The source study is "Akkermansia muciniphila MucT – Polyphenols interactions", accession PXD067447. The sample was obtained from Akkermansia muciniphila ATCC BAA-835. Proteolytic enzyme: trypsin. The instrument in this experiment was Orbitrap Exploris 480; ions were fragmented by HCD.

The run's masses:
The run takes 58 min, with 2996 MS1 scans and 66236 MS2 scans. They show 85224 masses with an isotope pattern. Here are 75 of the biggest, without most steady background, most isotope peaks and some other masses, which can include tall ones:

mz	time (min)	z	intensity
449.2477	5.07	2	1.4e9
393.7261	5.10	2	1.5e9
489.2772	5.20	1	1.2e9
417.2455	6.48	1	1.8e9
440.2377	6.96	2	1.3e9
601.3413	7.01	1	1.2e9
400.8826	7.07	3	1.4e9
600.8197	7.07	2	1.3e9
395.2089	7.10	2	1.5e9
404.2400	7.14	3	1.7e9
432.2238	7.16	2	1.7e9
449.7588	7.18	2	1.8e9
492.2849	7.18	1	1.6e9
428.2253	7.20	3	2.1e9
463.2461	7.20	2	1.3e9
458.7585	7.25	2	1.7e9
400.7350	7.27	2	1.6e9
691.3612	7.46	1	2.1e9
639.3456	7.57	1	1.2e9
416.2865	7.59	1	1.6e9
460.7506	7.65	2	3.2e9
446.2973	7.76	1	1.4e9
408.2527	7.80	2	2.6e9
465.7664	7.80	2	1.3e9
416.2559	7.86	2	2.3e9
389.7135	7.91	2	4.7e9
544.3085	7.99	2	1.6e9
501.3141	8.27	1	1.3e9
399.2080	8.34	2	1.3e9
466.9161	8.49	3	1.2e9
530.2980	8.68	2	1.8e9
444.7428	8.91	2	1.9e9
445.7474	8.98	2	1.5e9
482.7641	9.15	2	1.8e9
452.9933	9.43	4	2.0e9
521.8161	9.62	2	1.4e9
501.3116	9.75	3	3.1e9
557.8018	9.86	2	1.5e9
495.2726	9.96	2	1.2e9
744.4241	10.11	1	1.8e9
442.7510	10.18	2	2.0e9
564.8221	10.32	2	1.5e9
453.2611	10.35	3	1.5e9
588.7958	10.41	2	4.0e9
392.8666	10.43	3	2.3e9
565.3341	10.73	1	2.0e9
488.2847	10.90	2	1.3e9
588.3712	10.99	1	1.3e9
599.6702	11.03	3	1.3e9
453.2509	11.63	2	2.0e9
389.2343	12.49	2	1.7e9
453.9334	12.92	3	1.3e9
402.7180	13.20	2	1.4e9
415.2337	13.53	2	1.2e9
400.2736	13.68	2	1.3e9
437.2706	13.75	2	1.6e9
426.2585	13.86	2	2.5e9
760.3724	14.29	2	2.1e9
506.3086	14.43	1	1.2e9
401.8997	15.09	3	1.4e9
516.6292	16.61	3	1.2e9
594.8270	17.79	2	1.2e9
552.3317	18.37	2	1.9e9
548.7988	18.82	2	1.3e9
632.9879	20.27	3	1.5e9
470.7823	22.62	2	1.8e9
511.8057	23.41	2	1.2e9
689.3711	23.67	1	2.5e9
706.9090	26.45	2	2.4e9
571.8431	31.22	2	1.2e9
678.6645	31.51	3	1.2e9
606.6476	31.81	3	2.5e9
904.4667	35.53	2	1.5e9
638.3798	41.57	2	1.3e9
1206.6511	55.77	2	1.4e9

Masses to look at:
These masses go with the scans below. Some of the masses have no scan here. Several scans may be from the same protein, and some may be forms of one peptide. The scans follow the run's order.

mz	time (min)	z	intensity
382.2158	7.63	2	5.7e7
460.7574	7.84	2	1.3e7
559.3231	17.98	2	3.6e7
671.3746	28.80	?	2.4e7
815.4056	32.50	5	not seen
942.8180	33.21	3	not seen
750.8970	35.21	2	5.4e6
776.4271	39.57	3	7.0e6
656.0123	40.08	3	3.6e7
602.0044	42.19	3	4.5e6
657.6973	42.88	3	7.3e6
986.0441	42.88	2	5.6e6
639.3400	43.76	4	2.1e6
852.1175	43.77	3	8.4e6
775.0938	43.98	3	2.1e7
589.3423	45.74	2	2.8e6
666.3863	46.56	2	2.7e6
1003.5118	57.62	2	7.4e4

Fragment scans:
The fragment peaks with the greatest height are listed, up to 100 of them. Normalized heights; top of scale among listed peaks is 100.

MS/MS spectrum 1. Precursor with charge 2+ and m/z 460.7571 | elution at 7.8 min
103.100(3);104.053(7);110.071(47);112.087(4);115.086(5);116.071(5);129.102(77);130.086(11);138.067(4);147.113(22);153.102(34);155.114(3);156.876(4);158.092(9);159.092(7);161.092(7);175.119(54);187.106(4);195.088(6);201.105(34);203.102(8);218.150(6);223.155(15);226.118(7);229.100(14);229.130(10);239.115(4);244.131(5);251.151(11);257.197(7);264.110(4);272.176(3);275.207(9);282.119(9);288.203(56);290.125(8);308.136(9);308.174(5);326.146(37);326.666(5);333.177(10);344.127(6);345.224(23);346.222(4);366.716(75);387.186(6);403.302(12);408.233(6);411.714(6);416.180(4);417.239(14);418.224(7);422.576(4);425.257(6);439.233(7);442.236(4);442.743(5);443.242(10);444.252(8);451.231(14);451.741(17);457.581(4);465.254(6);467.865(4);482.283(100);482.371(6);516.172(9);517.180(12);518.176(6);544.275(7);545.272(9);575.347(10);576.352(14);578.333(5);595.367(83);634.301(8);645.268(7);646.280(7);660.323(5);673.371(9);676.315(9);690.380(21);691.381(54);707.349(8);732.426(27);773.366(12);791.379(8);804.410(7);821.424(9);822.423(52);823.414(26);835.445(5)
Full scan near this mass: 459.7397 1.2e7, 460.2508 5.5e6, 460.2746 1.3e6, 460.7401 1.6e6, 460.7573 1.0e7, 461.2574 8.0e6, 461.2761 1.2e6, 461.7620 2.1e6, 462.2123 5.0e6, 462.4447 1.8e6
Likeliest peptide: STHIGHLR
Confidence: 0.99
Next best: -
Peak assignments: imm. H = 110.071; imm. R-NH3 = 112.087; y1-NH3 = 158.092; a2 = 161.092; y1 = 175.119; y2 = 288.203; b3-H2O = 308.136; HIG internal = 308.174; b3 = 326.146; y6 2+ = 366.716; y3-NH3 = 408.233; y7 2+ = 417.239; y3 = 425.257; b4 = 439.233; y4-NH3 = 465.254; y4 = 482.283; y5 = 595.367; y6 = 732.426

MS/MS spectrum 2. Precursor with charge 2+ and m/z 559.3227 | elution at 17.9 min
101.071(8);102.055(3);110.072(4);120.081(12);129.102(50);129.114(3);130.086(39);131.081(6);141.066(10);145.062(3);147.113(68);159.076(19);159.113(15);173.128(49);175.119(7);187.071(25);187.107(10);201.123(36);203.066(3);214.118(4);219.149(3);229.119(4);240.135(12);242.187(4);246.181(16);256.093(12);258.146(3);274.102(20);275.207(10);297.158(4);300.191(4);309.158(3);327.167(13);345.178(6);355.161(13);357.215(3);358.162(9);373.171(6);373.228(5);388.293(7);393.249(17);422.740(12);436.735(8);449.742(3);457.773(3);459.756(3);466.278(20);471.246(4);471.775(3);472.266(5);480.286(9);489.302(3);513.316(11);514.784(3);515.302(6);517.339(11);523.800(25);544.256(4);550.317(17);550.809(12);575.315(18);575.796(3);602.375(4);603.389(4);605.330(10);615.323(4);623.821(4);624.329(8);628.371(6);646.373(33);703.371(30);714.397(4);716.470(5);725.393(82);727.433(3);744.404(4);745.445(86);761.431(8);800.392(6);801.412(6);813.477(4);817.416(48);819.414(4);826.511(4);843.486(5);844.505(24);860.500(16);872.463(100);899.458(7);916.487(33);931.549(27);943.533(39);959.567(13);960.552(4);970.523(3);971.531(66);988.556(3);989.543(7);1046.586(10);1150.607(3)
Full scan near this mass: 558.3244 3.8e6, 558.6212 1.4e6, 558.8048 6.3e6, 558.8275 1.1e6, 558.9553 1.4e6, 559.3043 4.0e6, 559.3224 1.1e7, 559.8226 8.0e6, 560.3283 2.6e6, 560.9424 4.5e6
Likeliest peptide: ASVVRPDFVK
Confidence: 0.99
Next best: -
Peak assignments: imm. F = 120.081; y1-H2O = 129.102; imm. R = 129.114; y1-NH3 = 130.086; a2 = 131.081; b2-H2O = 141.066; y1 = 147.113; b2 = 159.076; SV-CO internal = 159.113; SV internal = 187.107; b3-H2O = 240.135; y2 = 246.181; b3 = 258.146; b4 = 357.215; y3 = 393.249; b8 2+ = 436.735; y8-NH3 2+ = 471.775; y8 2+ = 480.286; b5 = 513.316; y9 2+ = 523.800; precursor-H2O 2+ = 550.317; precursor-NH3 2+ = 550.809; y5 = 605.330; b7 = 725.393; y6-NH3 = 744.404; y6 = 761.431; y7 = 860.500; b8 = 872.463; a9 = 943.533; y8 = 959.567; b9 = 971.531

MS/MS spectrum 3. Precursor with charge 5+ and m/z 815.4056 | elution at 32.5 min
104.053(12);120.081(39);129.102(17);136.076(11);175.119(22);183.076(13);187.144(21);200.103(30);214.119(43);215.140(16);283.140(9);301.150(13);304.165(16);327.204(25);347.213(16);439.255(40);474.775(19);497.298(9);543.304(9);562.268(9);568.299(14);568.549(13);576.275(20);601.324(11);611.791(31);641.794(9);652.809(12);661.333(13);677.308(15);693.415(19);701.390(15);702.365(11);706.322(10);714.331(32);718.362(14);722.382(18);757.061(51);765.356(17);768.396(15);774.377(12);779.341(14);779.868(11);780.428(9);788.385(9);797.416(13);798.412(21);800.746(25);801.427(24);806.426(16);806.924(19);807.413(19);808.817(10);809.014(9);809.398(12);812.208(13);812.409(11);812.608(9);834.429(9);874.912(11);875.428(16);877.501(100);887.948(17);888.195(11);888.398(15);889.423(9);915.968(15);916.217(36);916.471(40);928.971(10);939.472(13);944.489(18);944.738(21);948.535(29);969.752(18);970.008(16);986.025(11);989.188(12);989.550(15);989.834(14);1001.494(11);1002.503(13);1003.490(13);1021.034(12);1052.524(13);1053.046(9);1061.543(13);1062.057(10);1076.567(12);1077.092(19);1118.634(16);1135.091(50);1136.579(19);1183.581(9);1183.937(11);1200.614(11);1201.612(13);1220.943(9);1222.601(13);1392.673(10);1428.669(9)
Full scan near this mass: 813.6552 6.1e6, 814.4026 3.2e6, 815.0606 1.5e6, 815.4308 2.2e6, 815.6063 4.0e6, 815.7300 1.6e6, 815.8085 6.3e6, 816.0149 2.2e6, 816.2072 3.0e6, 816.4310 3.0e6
Likeliest peptide: unknown

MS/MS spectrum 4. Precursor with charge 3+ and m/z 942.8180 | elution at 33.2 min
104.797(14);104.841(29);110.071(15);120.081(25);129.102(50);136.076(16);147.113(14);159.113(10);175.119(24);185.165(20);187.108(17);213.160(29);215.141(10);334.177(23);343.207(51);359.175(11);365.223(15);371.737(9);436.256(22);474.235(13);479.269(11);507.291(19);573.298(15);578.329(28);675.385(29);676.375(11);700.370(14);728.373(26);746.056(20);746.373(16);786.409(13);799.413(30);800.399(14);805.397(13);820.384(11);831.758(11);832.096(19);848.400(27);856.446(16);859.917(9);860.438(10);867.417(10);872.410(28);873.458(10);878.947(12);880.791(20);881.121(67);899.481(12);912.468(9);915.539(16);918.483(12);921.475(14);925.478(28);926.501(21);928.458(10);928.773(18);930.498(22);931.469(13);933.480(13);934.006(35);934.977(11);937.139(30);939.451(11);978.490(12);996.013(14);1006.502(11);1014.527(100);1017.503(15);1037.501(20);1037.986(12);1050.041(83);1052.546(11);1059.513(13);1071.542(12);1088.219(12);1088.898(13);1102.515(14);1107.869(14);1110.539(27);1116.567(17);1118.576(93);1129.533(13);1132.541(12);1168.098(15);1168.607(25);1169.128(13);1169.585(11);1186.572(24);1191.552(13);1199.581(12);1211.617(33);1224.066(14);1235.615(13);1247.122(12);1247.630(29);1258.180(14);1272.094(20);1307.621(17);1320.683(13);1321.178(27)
Likeliest peptide: SVFASVHAPWMLRIDADAGKEEVAAR
Confidence: 0.90
Next best: -
Peak assignments: imm. H = 110.071; imm. F = 120.081; a2 = 159.113; y1 = 175.119; b2 = 187.108; b3 = 334.177; b5-H2O = 474.235; b6-H2O = 573.298; b7 = 728.373; b8 = 799.413; y23 3+ = 831.758; y23 3+ iso1 = 832.096; y24 3+ = 880.791; y9 = 930.498; precursor-NH3 3+ = 937.139; y18 2+ = 1014.527; y19 2+ = 1050.041; y11 = 1116.567; y20 2+ = 1118.576; y21 2+ = 1168.098; y21 2+ iso1 = 1168.607; y22 2+ = 1211.617; y23 2+ = 1247.122; y23 2+ iso1 = 1247.630; y24 2+ = 1320.683; y24 2+ iso1 = 1321.178

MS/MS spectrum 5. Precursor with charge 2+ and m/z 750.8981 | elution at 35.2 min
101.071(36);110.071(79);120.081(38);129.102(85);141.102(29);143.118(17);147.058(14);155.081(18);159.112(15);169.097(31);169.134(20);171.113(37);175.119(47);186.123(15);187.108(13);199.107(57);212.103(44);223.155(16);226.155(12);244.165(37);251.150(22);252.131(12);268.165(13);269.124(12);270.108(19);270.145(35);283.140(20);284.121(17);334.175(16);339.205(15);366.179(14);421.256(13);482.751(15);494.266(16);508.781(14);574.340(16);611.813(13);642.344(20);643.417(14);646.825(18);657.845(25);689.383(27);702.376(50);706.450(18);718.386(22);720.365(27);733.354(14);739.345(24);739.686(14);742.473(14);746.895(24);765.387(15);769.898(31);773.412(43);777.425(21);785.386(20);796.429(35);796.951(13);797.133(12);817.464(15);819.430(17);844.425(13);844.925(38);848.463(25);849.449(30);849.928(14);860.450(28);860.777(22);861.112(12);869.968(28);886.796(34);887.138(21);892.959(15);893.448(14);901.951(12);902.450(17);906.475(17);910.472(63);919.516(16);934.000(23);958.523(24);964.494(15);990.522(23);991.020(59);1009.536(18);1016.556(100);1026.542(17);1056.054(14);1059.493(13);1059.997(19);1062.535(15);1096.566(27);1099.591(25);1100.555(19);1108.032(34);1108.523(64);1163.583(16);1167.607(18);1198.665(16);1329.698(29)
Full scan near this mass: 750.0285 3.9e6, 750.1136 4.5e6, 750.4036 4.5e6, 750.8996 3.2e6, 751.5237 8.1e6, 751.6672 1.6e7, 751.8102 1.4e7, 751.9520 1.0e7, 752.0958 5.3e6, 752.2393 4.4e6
Compared with scan 4, this peptide measures about 1325.65 Da lighter. Recurring here: scan 4's b2, b3 and y1. Moved by the same mass, divided by the ion's charge: scan 4's y24 2+ to 657.845 (y11 2+ here).
Likeliest peptide: SVFASVHAPWMLR
Confidence: 0.90
Next best: -
Peak assignments: imm. H = 110.071; imm. F = 120.081; a2 = 159.112; b2-H2O = 169.097; y1 = 175.119; b2 = 187.108; b3 = 334.175; y11 2+ = 657.845; y5 = 702.376; y6 = 773.412; y7-NH3 = 893.448; y7 = 910.472; y8 = 1009.536; y9 = 1096.566; y10 = 1167.607
Likely also present: TPAPVAALHEVM(+15.99)PAAFNELVR (3+), giving b2 = 199.107; b3 = 270.145; y6 = 777.425; y7 = 848.463; y9 = 1016.556; y10 = 1163.583

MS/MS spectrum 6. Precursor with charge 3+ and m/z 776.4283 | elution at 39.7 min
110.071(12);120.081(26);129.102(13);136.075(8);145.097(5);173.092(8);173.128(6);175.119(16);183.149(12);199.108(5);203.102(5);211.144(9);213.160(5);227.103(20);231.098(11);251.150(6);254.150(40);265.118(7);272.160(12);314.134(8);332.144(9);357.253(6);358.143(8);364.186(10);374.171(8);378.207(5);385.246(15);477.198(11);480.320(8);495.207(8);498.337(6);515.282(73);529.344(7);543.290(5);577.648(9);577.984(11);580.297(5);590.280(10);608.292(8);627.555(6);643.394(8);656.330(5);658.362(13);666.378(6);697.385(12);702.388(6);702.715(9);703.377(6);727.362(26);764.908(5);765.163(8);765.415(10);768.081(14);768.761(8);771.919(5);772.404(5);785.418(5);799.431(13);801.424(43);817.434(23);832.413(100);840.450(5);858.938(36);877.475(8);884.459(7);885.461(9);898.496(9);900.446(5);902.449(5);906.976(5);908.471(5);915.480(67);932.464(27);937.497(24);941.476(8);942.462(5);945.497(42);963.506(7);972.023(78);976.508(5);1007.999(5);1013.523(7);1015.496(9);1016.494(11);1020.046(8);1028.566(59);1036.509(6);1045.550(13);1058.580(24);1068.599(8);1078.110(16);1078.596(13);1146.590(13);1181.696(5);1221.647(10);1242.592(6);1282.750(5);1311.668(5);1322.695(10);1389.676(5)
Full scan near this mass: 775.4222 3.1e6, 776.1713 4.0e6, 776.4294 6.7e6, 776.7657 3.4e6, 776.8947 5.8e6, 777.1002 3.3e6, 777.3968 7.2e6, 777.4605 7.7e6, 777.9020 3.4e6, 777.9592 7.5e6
Likeliest peptide: ATVLLIDGREITIDC(+71.04)NGLLAR
Confidence: 0.90
Next best: -
Peak assignments: a2 = 145.097; b2 = 173.092; y1 = 175.119; b3-H2O = 254.150; b3 = 272.160; a4 = 357.253; b4 = 385.246; b5-H2O = 480.320; b5 = 498.337; y5 = 529.344; y6 = 643.394; y14 2+ = 801.424; y7 = 817.434; y15 2+ = 858.938; y16-NH3 2+ = 906.976; y16 2+ = 915.480; y8 = 932.464; y17-NH3 2+ = 963.506; y17 2+ = 972.023; b18-NH3 2+ = 976.508; y18-NH3 2+ = 1020.046; y18 2+ = 1028.566; y9 = 1045.550; b10 = 1068.599; y19 2+ = 1078.110; y10 = 1146.590; b11 = 1181.696; b12 = 1282.750

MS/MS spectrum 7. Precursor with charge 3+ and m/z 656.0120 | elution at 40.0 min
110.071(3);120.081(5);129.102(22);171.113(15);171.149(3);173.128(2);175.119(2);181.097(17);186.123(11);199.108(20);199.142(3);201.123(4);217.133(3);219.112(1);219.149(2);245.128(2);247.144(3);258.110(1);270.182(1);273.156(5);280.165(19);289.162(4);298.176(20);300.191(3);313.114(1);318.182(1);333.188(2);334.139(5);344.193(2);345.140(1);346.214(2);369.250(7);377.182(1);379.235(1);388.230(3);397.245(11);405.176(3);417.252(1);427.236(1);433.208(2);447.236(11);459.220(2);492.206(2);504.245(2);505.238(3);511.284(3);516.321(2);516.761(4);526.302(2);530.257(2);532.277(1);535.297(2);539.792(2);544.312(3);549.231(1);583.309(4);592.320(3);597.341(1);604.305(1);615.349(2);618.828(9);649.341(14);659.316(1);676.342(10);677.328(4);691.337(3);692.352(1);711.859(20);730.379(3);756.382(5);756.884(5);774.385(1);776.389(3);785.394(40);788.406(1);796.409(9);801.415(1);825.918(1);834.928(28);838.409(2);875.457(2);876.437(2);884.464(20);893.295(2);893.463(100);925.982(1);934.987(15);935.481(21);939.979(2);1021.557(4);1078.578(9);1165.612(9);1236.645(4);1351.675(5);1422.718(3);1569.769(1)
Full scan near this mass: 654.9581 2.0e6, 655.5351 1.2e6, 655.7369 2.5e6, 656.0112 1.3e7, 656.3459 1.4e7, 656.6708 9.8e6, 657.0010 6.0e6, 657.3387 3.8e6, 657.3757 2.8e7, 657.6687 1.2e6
Likeliest peptide: DADKHLGRTVNRDIEAR
Confidence: 0.35
Next best: -
Peak assignments: imm. H = 110.071; y1 = 175.119; b8 2+ = 447.236; b5-H2O = 549.231; b11 2+ = 604.305; y10 2+ = 615.349; b14 2+ = 796.409; b8-H2O = 875.457; b8-NH3 = 876.437; b8 = 893.463
Likely also present: FILHYNFPPFSVGDTGR (3+), giving y3 = 333.188; y5 = 505.238; y7 = 691.337; b6 = 788.406; y8 = 838.409; b7 = 935.481

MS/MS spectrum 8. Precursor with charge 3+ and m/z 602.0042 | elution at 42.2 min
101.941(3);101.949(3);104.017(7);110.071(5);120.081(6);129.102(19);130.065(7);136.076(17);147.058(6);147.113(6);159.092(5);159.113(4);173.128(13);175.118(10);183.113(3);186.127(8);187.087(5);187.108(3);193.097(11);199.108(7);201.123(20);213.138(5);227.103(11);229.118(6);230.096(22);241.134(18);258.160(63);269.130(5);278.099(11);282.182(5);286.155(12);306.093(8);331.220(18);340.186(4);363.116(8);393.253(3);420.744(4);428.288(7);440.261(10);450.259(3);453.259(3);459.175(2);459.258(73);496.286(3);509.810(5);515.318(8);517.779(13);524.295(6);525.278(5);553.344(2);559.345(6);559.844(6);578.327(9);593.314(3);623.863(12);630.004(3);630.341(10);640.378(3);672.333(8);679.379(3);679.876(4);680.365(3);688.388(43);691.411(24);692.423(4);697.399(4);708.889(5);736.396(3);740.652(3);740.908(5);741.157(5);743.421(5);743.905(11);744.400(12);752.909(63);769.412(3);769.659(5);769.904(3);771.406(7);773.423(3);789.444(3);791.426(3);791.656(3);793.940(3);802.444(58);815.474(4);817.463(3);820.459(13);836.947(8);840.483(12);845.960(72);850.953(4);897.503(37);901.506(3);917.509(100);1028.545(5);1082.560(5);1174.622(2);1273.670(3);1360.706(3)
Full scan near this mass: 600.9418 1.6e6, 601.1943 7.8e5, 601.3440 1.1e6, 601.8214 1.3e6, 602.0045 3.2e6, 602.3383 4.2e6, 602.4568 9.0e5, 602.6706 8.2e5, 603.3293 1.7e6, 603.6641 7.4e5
Likeliest peptide: LSVEEEVALFLKDRR
Confidence: 0.99
Next best: -
Peak assignments: imm. F = 120.081; a2 = 173.128; y1 = 175.118; b2-H2O = 183.113; b2 = 201.123; b3-H2O = 282.182; y2 = 331.220; y8 2+ = 509.810; y9 2+ = 559.345; y9 2+ iso1 = 559.844; y10 2+ = 623.863; y11-H2O 2+ = 679.379; b12 2+ = 679.876; y11 2+ = 688.388; y12-H2O 2+ = 743.905; y12-NH3 2+ = 744.400; y12 2+ = 752.909; y13 2+ = 802.444; y6-NH3 = 817.463; y14-H2O 2+ = 836.947; y14 2+ = 845.960

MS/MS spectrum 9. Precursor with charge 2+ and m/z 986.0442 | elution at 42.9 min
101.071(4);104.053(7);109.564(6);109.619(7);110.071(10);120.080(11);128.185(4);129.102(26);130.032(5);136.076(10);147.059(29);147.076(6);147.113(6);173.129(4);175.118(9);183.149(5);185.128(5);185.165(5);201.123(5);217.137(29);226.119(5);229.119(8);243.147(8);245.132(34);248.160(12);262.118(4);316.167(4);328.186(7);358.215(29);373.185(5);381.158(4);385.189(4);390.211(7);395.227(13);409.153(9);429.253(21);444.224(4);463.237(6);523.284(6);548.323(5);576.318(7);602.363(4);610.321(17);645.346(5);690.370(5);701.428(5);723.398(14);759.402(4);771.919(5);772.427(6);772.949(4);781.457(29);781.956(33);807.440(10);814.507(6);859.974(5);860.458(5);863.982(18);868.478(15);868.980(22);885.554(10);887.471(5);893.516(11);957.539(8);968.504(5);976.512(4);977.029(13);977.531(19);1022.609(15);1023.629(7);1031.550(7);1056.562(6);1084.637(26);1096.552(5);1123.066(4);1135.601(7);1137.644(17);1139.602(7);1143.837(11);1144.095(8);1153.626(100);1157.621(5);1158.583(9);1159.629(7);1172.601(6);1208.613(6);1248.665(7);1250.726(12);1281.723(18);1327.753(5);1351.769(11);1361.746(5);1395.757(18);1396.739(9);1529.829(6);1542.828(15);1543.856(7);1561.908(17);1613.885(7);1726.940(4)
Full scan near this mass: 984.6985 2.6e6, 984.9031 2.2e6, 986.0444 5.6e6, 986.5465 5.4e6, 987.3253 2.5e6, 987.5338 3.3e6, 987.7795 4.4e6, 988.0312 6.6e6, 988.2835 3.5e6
Likeliest peptide: MILAFNKPYGILSQFTK
Confidence: 0.99
Next best: -
Peak assignments: imm. Q = 101.071; imm. M = 104.053; imm. F = 120.080; y1-H2O = 129.102; imm. Y = 136.076; y1 = 147.113; LS-CO internal = 173.129; LA internal = 185.128; LS internal = 201.123; a2 = 217.137; NK internal = 243.147; b2 = 245.132; y2 = 248.160; FN internal = 262.118; b3 = 358.215; FNK internal = 390.211; y3 = 395.227; b4 = 429.253; y4 = 523.284; a5 = 548.323; b5 = 576.318; y5 = 610.321; b6 = 690.370; y6 = 723.398; y13 2+ = 771.919; y13 2+ iso1 = 772.427; y14 2+ = 807.440; y15 2+ = 863.982; y8 = 893.516; precursor-H2O 2+ = 977.029; precursor-NH3 2+ = 977.531; y9 = 1056.562; b10 = 1135.601; y10 = 1153.626; b11 = 1248.665; y11 = 1281.723; b12 = 1361.746; y12 = 1395.757; y13 = 1542.828; y14 = 1613.885; y15 = 1726.940

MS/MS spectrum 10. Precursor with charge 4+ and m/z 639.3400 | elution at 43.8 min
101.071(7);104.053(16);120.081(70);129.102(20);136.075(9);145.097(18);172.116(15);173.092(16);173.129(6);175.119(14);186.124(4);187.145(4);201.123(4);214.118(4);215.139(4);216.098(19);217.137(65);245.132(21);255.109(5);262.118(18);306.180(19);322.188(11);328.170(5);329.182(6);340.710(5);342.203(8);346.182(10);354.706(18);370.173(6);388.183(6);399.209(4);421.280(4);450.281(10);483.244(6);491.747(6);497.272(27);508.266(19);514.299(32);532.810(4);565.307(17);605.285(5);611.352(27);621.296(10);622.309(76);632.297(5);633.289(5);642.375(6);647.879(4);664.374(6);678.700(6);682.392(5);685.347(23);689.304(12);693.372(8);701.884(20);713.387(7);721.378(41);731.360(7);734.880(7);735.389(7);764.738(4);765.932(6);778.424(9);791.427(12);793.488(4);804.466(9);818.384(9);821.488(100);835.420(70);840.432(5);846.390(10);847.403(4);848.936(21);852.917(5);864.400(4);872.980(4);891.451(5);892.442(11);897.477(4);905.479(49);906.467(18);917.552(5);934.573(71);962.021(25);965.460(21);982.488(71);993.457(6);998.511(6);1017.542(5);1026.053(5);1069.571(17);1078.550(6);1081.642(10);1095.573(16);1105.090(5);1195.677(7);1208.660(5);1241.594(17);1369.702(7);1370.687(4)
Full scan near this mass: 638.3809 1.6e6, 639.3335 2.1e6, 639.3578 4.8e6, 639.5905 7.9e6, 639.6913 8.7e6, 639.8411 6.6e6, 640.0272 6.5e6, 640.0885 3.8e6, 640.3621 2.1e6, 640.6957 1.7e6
Likeliest peptide: MLTASQILDLVKGGEGYNVDFKR
Confidence: 0.99
Next best: -
Peak assignments: imm. Q = 101.071; imm. M = 104.053; imm. F = 120.081; imm. Y = 136.075; y1 = 175.119; a2 = 217.137; b2 = 245.132; b3-H2O = 328.170; SQI internal = 329.182; ILD internal = 342.203; b3 = 346.182; TASQ internal = 388.183; b4-H2O = 399.209; y3 = 450.281; y4 = 565.307; y11 2+ = 621.296; b6 = 632.297; y5 = 664.374; y12 2+ = 685.347; y19 3+ = 713.387; y13 2+ = 734.880; y6 = 778.424; y14 2+ = 791.427; y15-NH3 2+ = 840.432; y15 2+ = 848.936; y16 2+ = 905.479; y17 2+ = 962.021; y8 = 998.511; y18-NH3 2+ = 1017.542; y18 2+ = 1026.053; y19 2+ = 1069.571; y20 2+ = 1105.090; y11 = 1241.594; y12 = 1369.702

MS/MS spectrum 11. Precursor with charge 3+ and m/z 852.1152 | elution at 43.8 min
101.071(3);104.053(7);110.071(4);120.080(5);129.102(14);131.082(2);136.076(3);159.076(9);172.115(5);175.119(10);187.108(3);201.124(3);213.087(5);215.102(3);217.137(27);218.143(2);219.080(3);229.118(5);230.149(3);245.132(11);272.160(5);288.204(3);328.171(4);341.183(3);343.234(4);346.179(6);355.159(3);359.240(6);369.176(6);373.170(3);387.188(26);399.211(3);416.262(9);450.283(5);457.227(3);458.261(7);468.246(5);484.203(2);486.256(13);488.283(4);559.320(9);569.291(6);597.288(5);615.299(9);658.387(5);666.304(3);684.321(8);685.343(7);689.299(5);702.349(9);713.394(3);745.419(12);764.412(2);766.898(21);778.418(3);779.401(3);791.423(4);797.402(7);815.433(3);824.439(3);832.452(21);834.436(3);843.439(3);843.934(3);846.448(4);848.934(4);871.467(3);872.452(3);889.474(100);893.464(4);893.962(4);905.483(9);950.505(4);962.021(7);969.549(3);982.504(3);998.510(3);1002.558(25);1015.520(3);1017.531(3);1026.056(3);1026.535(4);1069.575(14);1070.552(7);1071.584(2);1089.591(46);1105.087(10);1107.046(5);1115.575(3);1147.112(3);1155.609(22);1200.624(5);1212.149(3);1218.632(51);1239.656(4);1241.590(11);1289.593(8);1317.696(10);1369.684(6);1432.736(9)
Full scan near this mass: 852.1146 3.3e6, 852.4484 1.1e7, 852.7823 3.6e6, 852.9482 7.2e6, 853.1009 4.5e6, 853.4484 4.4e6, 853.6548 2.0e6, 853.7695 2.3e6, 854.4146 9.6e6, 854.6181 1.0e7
The same neutral mass as scan 10, in a different charge state and at about the same time. Recurring here: scan 10's y12 2+, y14 2+, y15 2+, y16 2+, y17 2+, y18 2+, y19 2+ and y20 2+.
Likeliest peptide: MLTASQILDLVKGGEGYNVDFKR
Confidence: 0.99
Next best: -
Peak assignments: imm. Q = 101.071; imm. M = 104.053; imm. F = 120.080; imm. Y = 136.076; y1 = 175.119; a2 = 217.137; b2 = 245.132; b3-H2O = 328.171; b3 = 346.179; b4-H2O = 399.211; y3 = 450.283; y12 2+ = 685.343; y6 = 778.418; y14 2+ = 791.423; precursor-NH3 3+ = 846.448; y15 2+ = 848.934; y16 2+ = 905.483; y17 2+ = 962.021; y8 = 998.510; y18-NH3 2+ = 1017.531; y18 2+ = 1026.056; y19 2+ = 1069.575; y20 2+ = 1105.087; y21 2+ = 1155.609; y22 2+ = 1212.149; y11 = 1241.590; y12 = 1369.684

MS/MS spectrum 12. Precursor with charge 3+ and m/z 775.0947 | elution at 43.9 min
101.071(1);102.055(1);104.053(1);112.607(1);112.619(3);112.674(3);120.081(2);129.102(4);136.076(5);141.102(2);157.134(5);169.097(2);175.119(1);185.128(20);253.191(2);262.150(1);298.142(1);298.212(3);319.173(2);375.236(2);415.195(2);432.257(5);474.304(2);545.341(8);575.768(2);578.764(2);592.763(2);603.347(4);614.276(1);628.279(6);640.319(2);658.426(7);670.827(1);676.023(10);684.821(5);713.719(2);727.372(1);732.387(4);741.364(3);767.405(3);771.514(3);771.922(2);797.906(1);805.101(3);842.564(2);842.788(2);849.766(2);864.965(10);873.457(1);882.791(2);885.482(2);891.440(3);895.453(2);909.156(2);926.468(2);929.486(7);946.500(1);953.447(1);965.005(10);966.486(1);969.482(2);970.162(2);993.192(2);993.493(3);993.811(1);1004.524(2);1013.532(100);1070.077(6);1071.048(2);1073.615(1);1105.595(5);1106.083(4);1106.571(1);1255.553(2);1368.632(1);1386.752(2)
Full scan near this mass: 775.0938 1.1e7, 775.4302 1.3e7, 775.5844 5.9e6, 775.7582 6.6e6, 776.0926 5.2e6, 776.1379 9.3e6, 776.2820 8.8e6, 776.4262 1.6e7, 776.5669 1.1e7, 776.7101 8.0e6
Likeliest peptide: no reliable match

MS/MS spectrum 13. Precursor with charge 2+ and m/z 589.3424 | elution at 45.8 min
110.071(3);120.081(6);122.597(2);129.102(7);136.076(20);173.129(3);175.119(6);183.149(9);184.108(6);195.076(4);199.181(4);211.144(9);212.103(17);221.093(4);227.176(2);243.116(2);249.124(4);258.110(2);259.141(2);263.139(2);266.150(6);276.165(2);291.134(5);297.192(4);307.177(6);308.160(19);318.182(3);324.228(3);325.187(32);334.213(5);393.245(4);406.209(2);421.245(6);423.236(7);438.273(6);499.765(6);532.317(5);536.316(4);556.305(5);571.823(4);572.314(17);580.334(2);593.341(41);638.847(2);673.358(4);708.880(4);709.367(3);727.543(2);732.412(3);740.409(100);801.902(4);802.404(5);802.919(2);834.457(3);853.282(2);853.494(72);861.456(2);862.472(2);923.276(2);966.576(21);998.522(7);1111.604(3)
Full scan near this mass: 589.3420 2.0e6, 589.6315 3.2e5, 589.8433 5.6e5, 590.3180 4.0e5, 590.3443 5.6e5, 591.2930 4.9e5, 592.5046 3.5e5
Likeliest peptide: NPLIFGLFTR
Confidence: 0.99
Next best: -
Peak assignments: imm. F = 120.081; y1 = 175.119; PL-CO internal = 183.149; a2 = 184.108; b2-NH3 = 195.076; LI-CO internal = 199.181; PL internal = 211.144; b2 = 212.103; LI internal = 227.176; FT internal = 249.124; y2-NH3 = 259.141; y2 = 276.165; a3 = 297.192; b3-H2O = 307.177; b3-NH3 = 308.160; IFG internal = 318.182; PLI internal = 324.228; b3 = 325.187; y3-NH3 = 406.209; b4-NH3 = 421.245; y3 = 423.236; b4 = 438.273; y9 2+ = 532.317; y4 = 536.316; precursor-H2O 2+ = 580.334; y5 = 593.341; y6 = 740.409; y7 = 853.494; y8 = 966.576

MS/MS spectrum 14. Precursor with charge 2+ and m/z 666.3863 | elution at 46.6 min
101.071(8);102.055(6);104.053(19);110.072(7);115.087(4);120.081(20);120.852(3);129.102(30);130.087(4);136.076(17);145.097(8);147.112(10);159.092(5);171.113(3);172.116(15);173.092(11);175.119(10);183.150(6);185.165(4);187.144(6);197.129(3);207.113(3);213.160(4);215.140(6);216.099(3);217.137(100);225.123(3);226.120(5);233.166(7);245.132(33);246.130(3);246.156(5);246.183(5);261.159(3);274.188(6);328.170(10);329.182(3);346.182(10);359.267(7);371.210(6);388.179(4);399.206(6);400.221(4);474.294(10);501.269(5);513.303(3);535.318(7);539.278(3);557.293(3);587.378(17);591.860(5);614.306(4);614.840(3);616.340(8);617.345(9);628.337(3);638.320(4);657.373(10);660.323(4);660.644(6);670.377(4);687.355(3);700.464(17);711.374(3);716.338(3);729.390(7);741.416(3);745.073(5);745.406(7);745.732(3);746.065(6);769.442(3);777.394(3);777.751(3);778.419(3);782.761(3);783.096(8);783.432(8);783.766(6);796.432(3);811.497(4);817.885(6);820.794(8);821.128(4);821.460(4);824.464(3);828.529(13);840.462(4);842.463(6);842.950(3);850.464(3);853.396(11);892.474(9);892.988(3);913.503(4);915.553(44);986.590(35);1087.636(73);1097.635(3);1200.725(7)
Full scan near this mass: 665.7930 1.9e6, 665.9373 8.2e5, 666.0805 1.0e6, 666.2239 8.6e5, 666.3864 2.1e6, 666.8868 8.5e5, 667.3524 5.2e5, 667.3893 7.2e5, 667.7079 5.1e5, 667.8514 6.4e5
Likeliest peptide: MLTASQILDLVK
Confidence: 0.99
Next best: -
Peak assignments: imm. Q = 101.071; imm. M = 104.053; y1-H2O = 129.102; y1-NH3 = 130.087; TA-CO internal = 145.097; y1 = 147.112; TA internal = 173.092; LV-CO internal = 185.165; LT-CO internal = 187.144; LT-H2O internal = 197.129; LV internal = 213.160; LT internal = 215.140; SQ internal = 216.099; a2 = 217.137; b2 = 245.132; y2 = 246.183; b3-H2O = 328.170; SQI internal = 329.182; b3 = 346.182; y3 = 359.267; b4-H2O = 399.206; ASQI internal = 400.221; y4 = 474.294; y10-H2O 2+ = 535.318; y5 = 587.378; y11-H2O 2+ = 591.860; b6-H2O = 614.306; precursor-H2O 2+ = 657.373; y6 = 700.464; y7-NH3 = 811.497; y7 = 828.529; b8-H2O = 840.462; y8 = 915.553; y9 = 986.590; y10 = 1087.636; y11 = 1200.725

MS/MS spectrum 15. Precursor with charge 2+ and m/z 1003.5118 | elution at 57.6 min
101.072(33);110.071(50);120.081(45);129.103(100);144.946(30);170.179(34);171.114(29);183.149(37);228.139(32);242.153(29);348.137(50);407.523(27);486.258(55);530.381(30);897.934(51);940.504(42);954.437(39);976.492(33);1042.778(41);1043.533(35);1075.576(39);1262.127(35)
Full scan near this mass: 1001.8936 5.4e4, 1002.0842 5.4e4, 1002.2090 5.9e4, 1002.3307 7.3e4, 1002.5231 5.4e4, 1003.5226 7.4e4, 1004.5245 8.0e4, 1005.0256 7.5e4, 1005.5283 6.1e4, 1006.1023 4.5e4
Likeliest peptide: unidentified

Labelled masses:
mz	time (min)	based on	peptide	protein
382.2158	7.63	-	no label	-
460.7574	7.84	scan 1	STHIGHLR	tmk
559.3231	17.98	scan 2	ASVVRPDFVK	def
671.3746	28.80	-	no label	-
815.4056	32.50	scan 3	no label	-
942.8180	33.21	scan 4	SVFASVHAPWMLRIDADAGKEEVAAR	tmk
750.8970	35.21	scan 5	SVFASVHAPWMLR	tmk
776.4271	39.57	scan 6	ATVLLIDGREITIDC(+71.04)NGLLAR	def
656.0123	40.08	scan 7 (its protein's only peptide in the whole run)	DADKHLGRTVNRDIEAR (only a guess)	Lipoprotein (A0A2N8HFT5), if the peptide is right (rests on one peptide)
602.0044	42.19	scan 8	LSVEEEVALFLKDRR	tmk
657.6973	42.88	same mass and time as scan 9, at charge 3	MILAFNKPYGILSQFTK	Pseudouridine synthase (B2ULL1)
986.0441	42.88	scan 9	MILAFNKPYGILSQFTK	Pseudouridine synthase (B2ULL1)
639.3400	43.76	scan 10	MLTASQILDLVKGGEGYNVDFKR	Putative transcriptional regulator (B2UMW3)
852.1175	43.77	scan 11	MLTASQILDLVKGGEGYNVDFKR	Putative transcriptional regulator (B2UMW3)
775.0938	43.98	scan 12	no label	-
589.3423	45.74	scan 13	NPLIFGLFTR	Putative transcriptional regulator (B2UMW3)
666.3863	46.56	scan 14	MLTASQILDLVK	Putative transcriptional regulator (B2UMW3)
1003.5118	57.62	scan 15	no label	-

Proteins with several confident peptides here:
- Scans 1, 4, 5 and 8: 4 peptides of Thymidylate kinase (tmk, B2UN87). These scans cover residues 23-30, 64-78 and 166-191 of its 206 residues.
- Scans 2 and 6: 2 peptides of Peptide deformylase (def, B2UN70). These scans cover residues 115-145 of its 182 residues.
- Scans 10, 11, 13 and 14: 3 peptides of Putative transcriptional regulator (Amuc_0329, B2UMW3). These scans cover residues 1-23 and 328-337 of its 455 residues.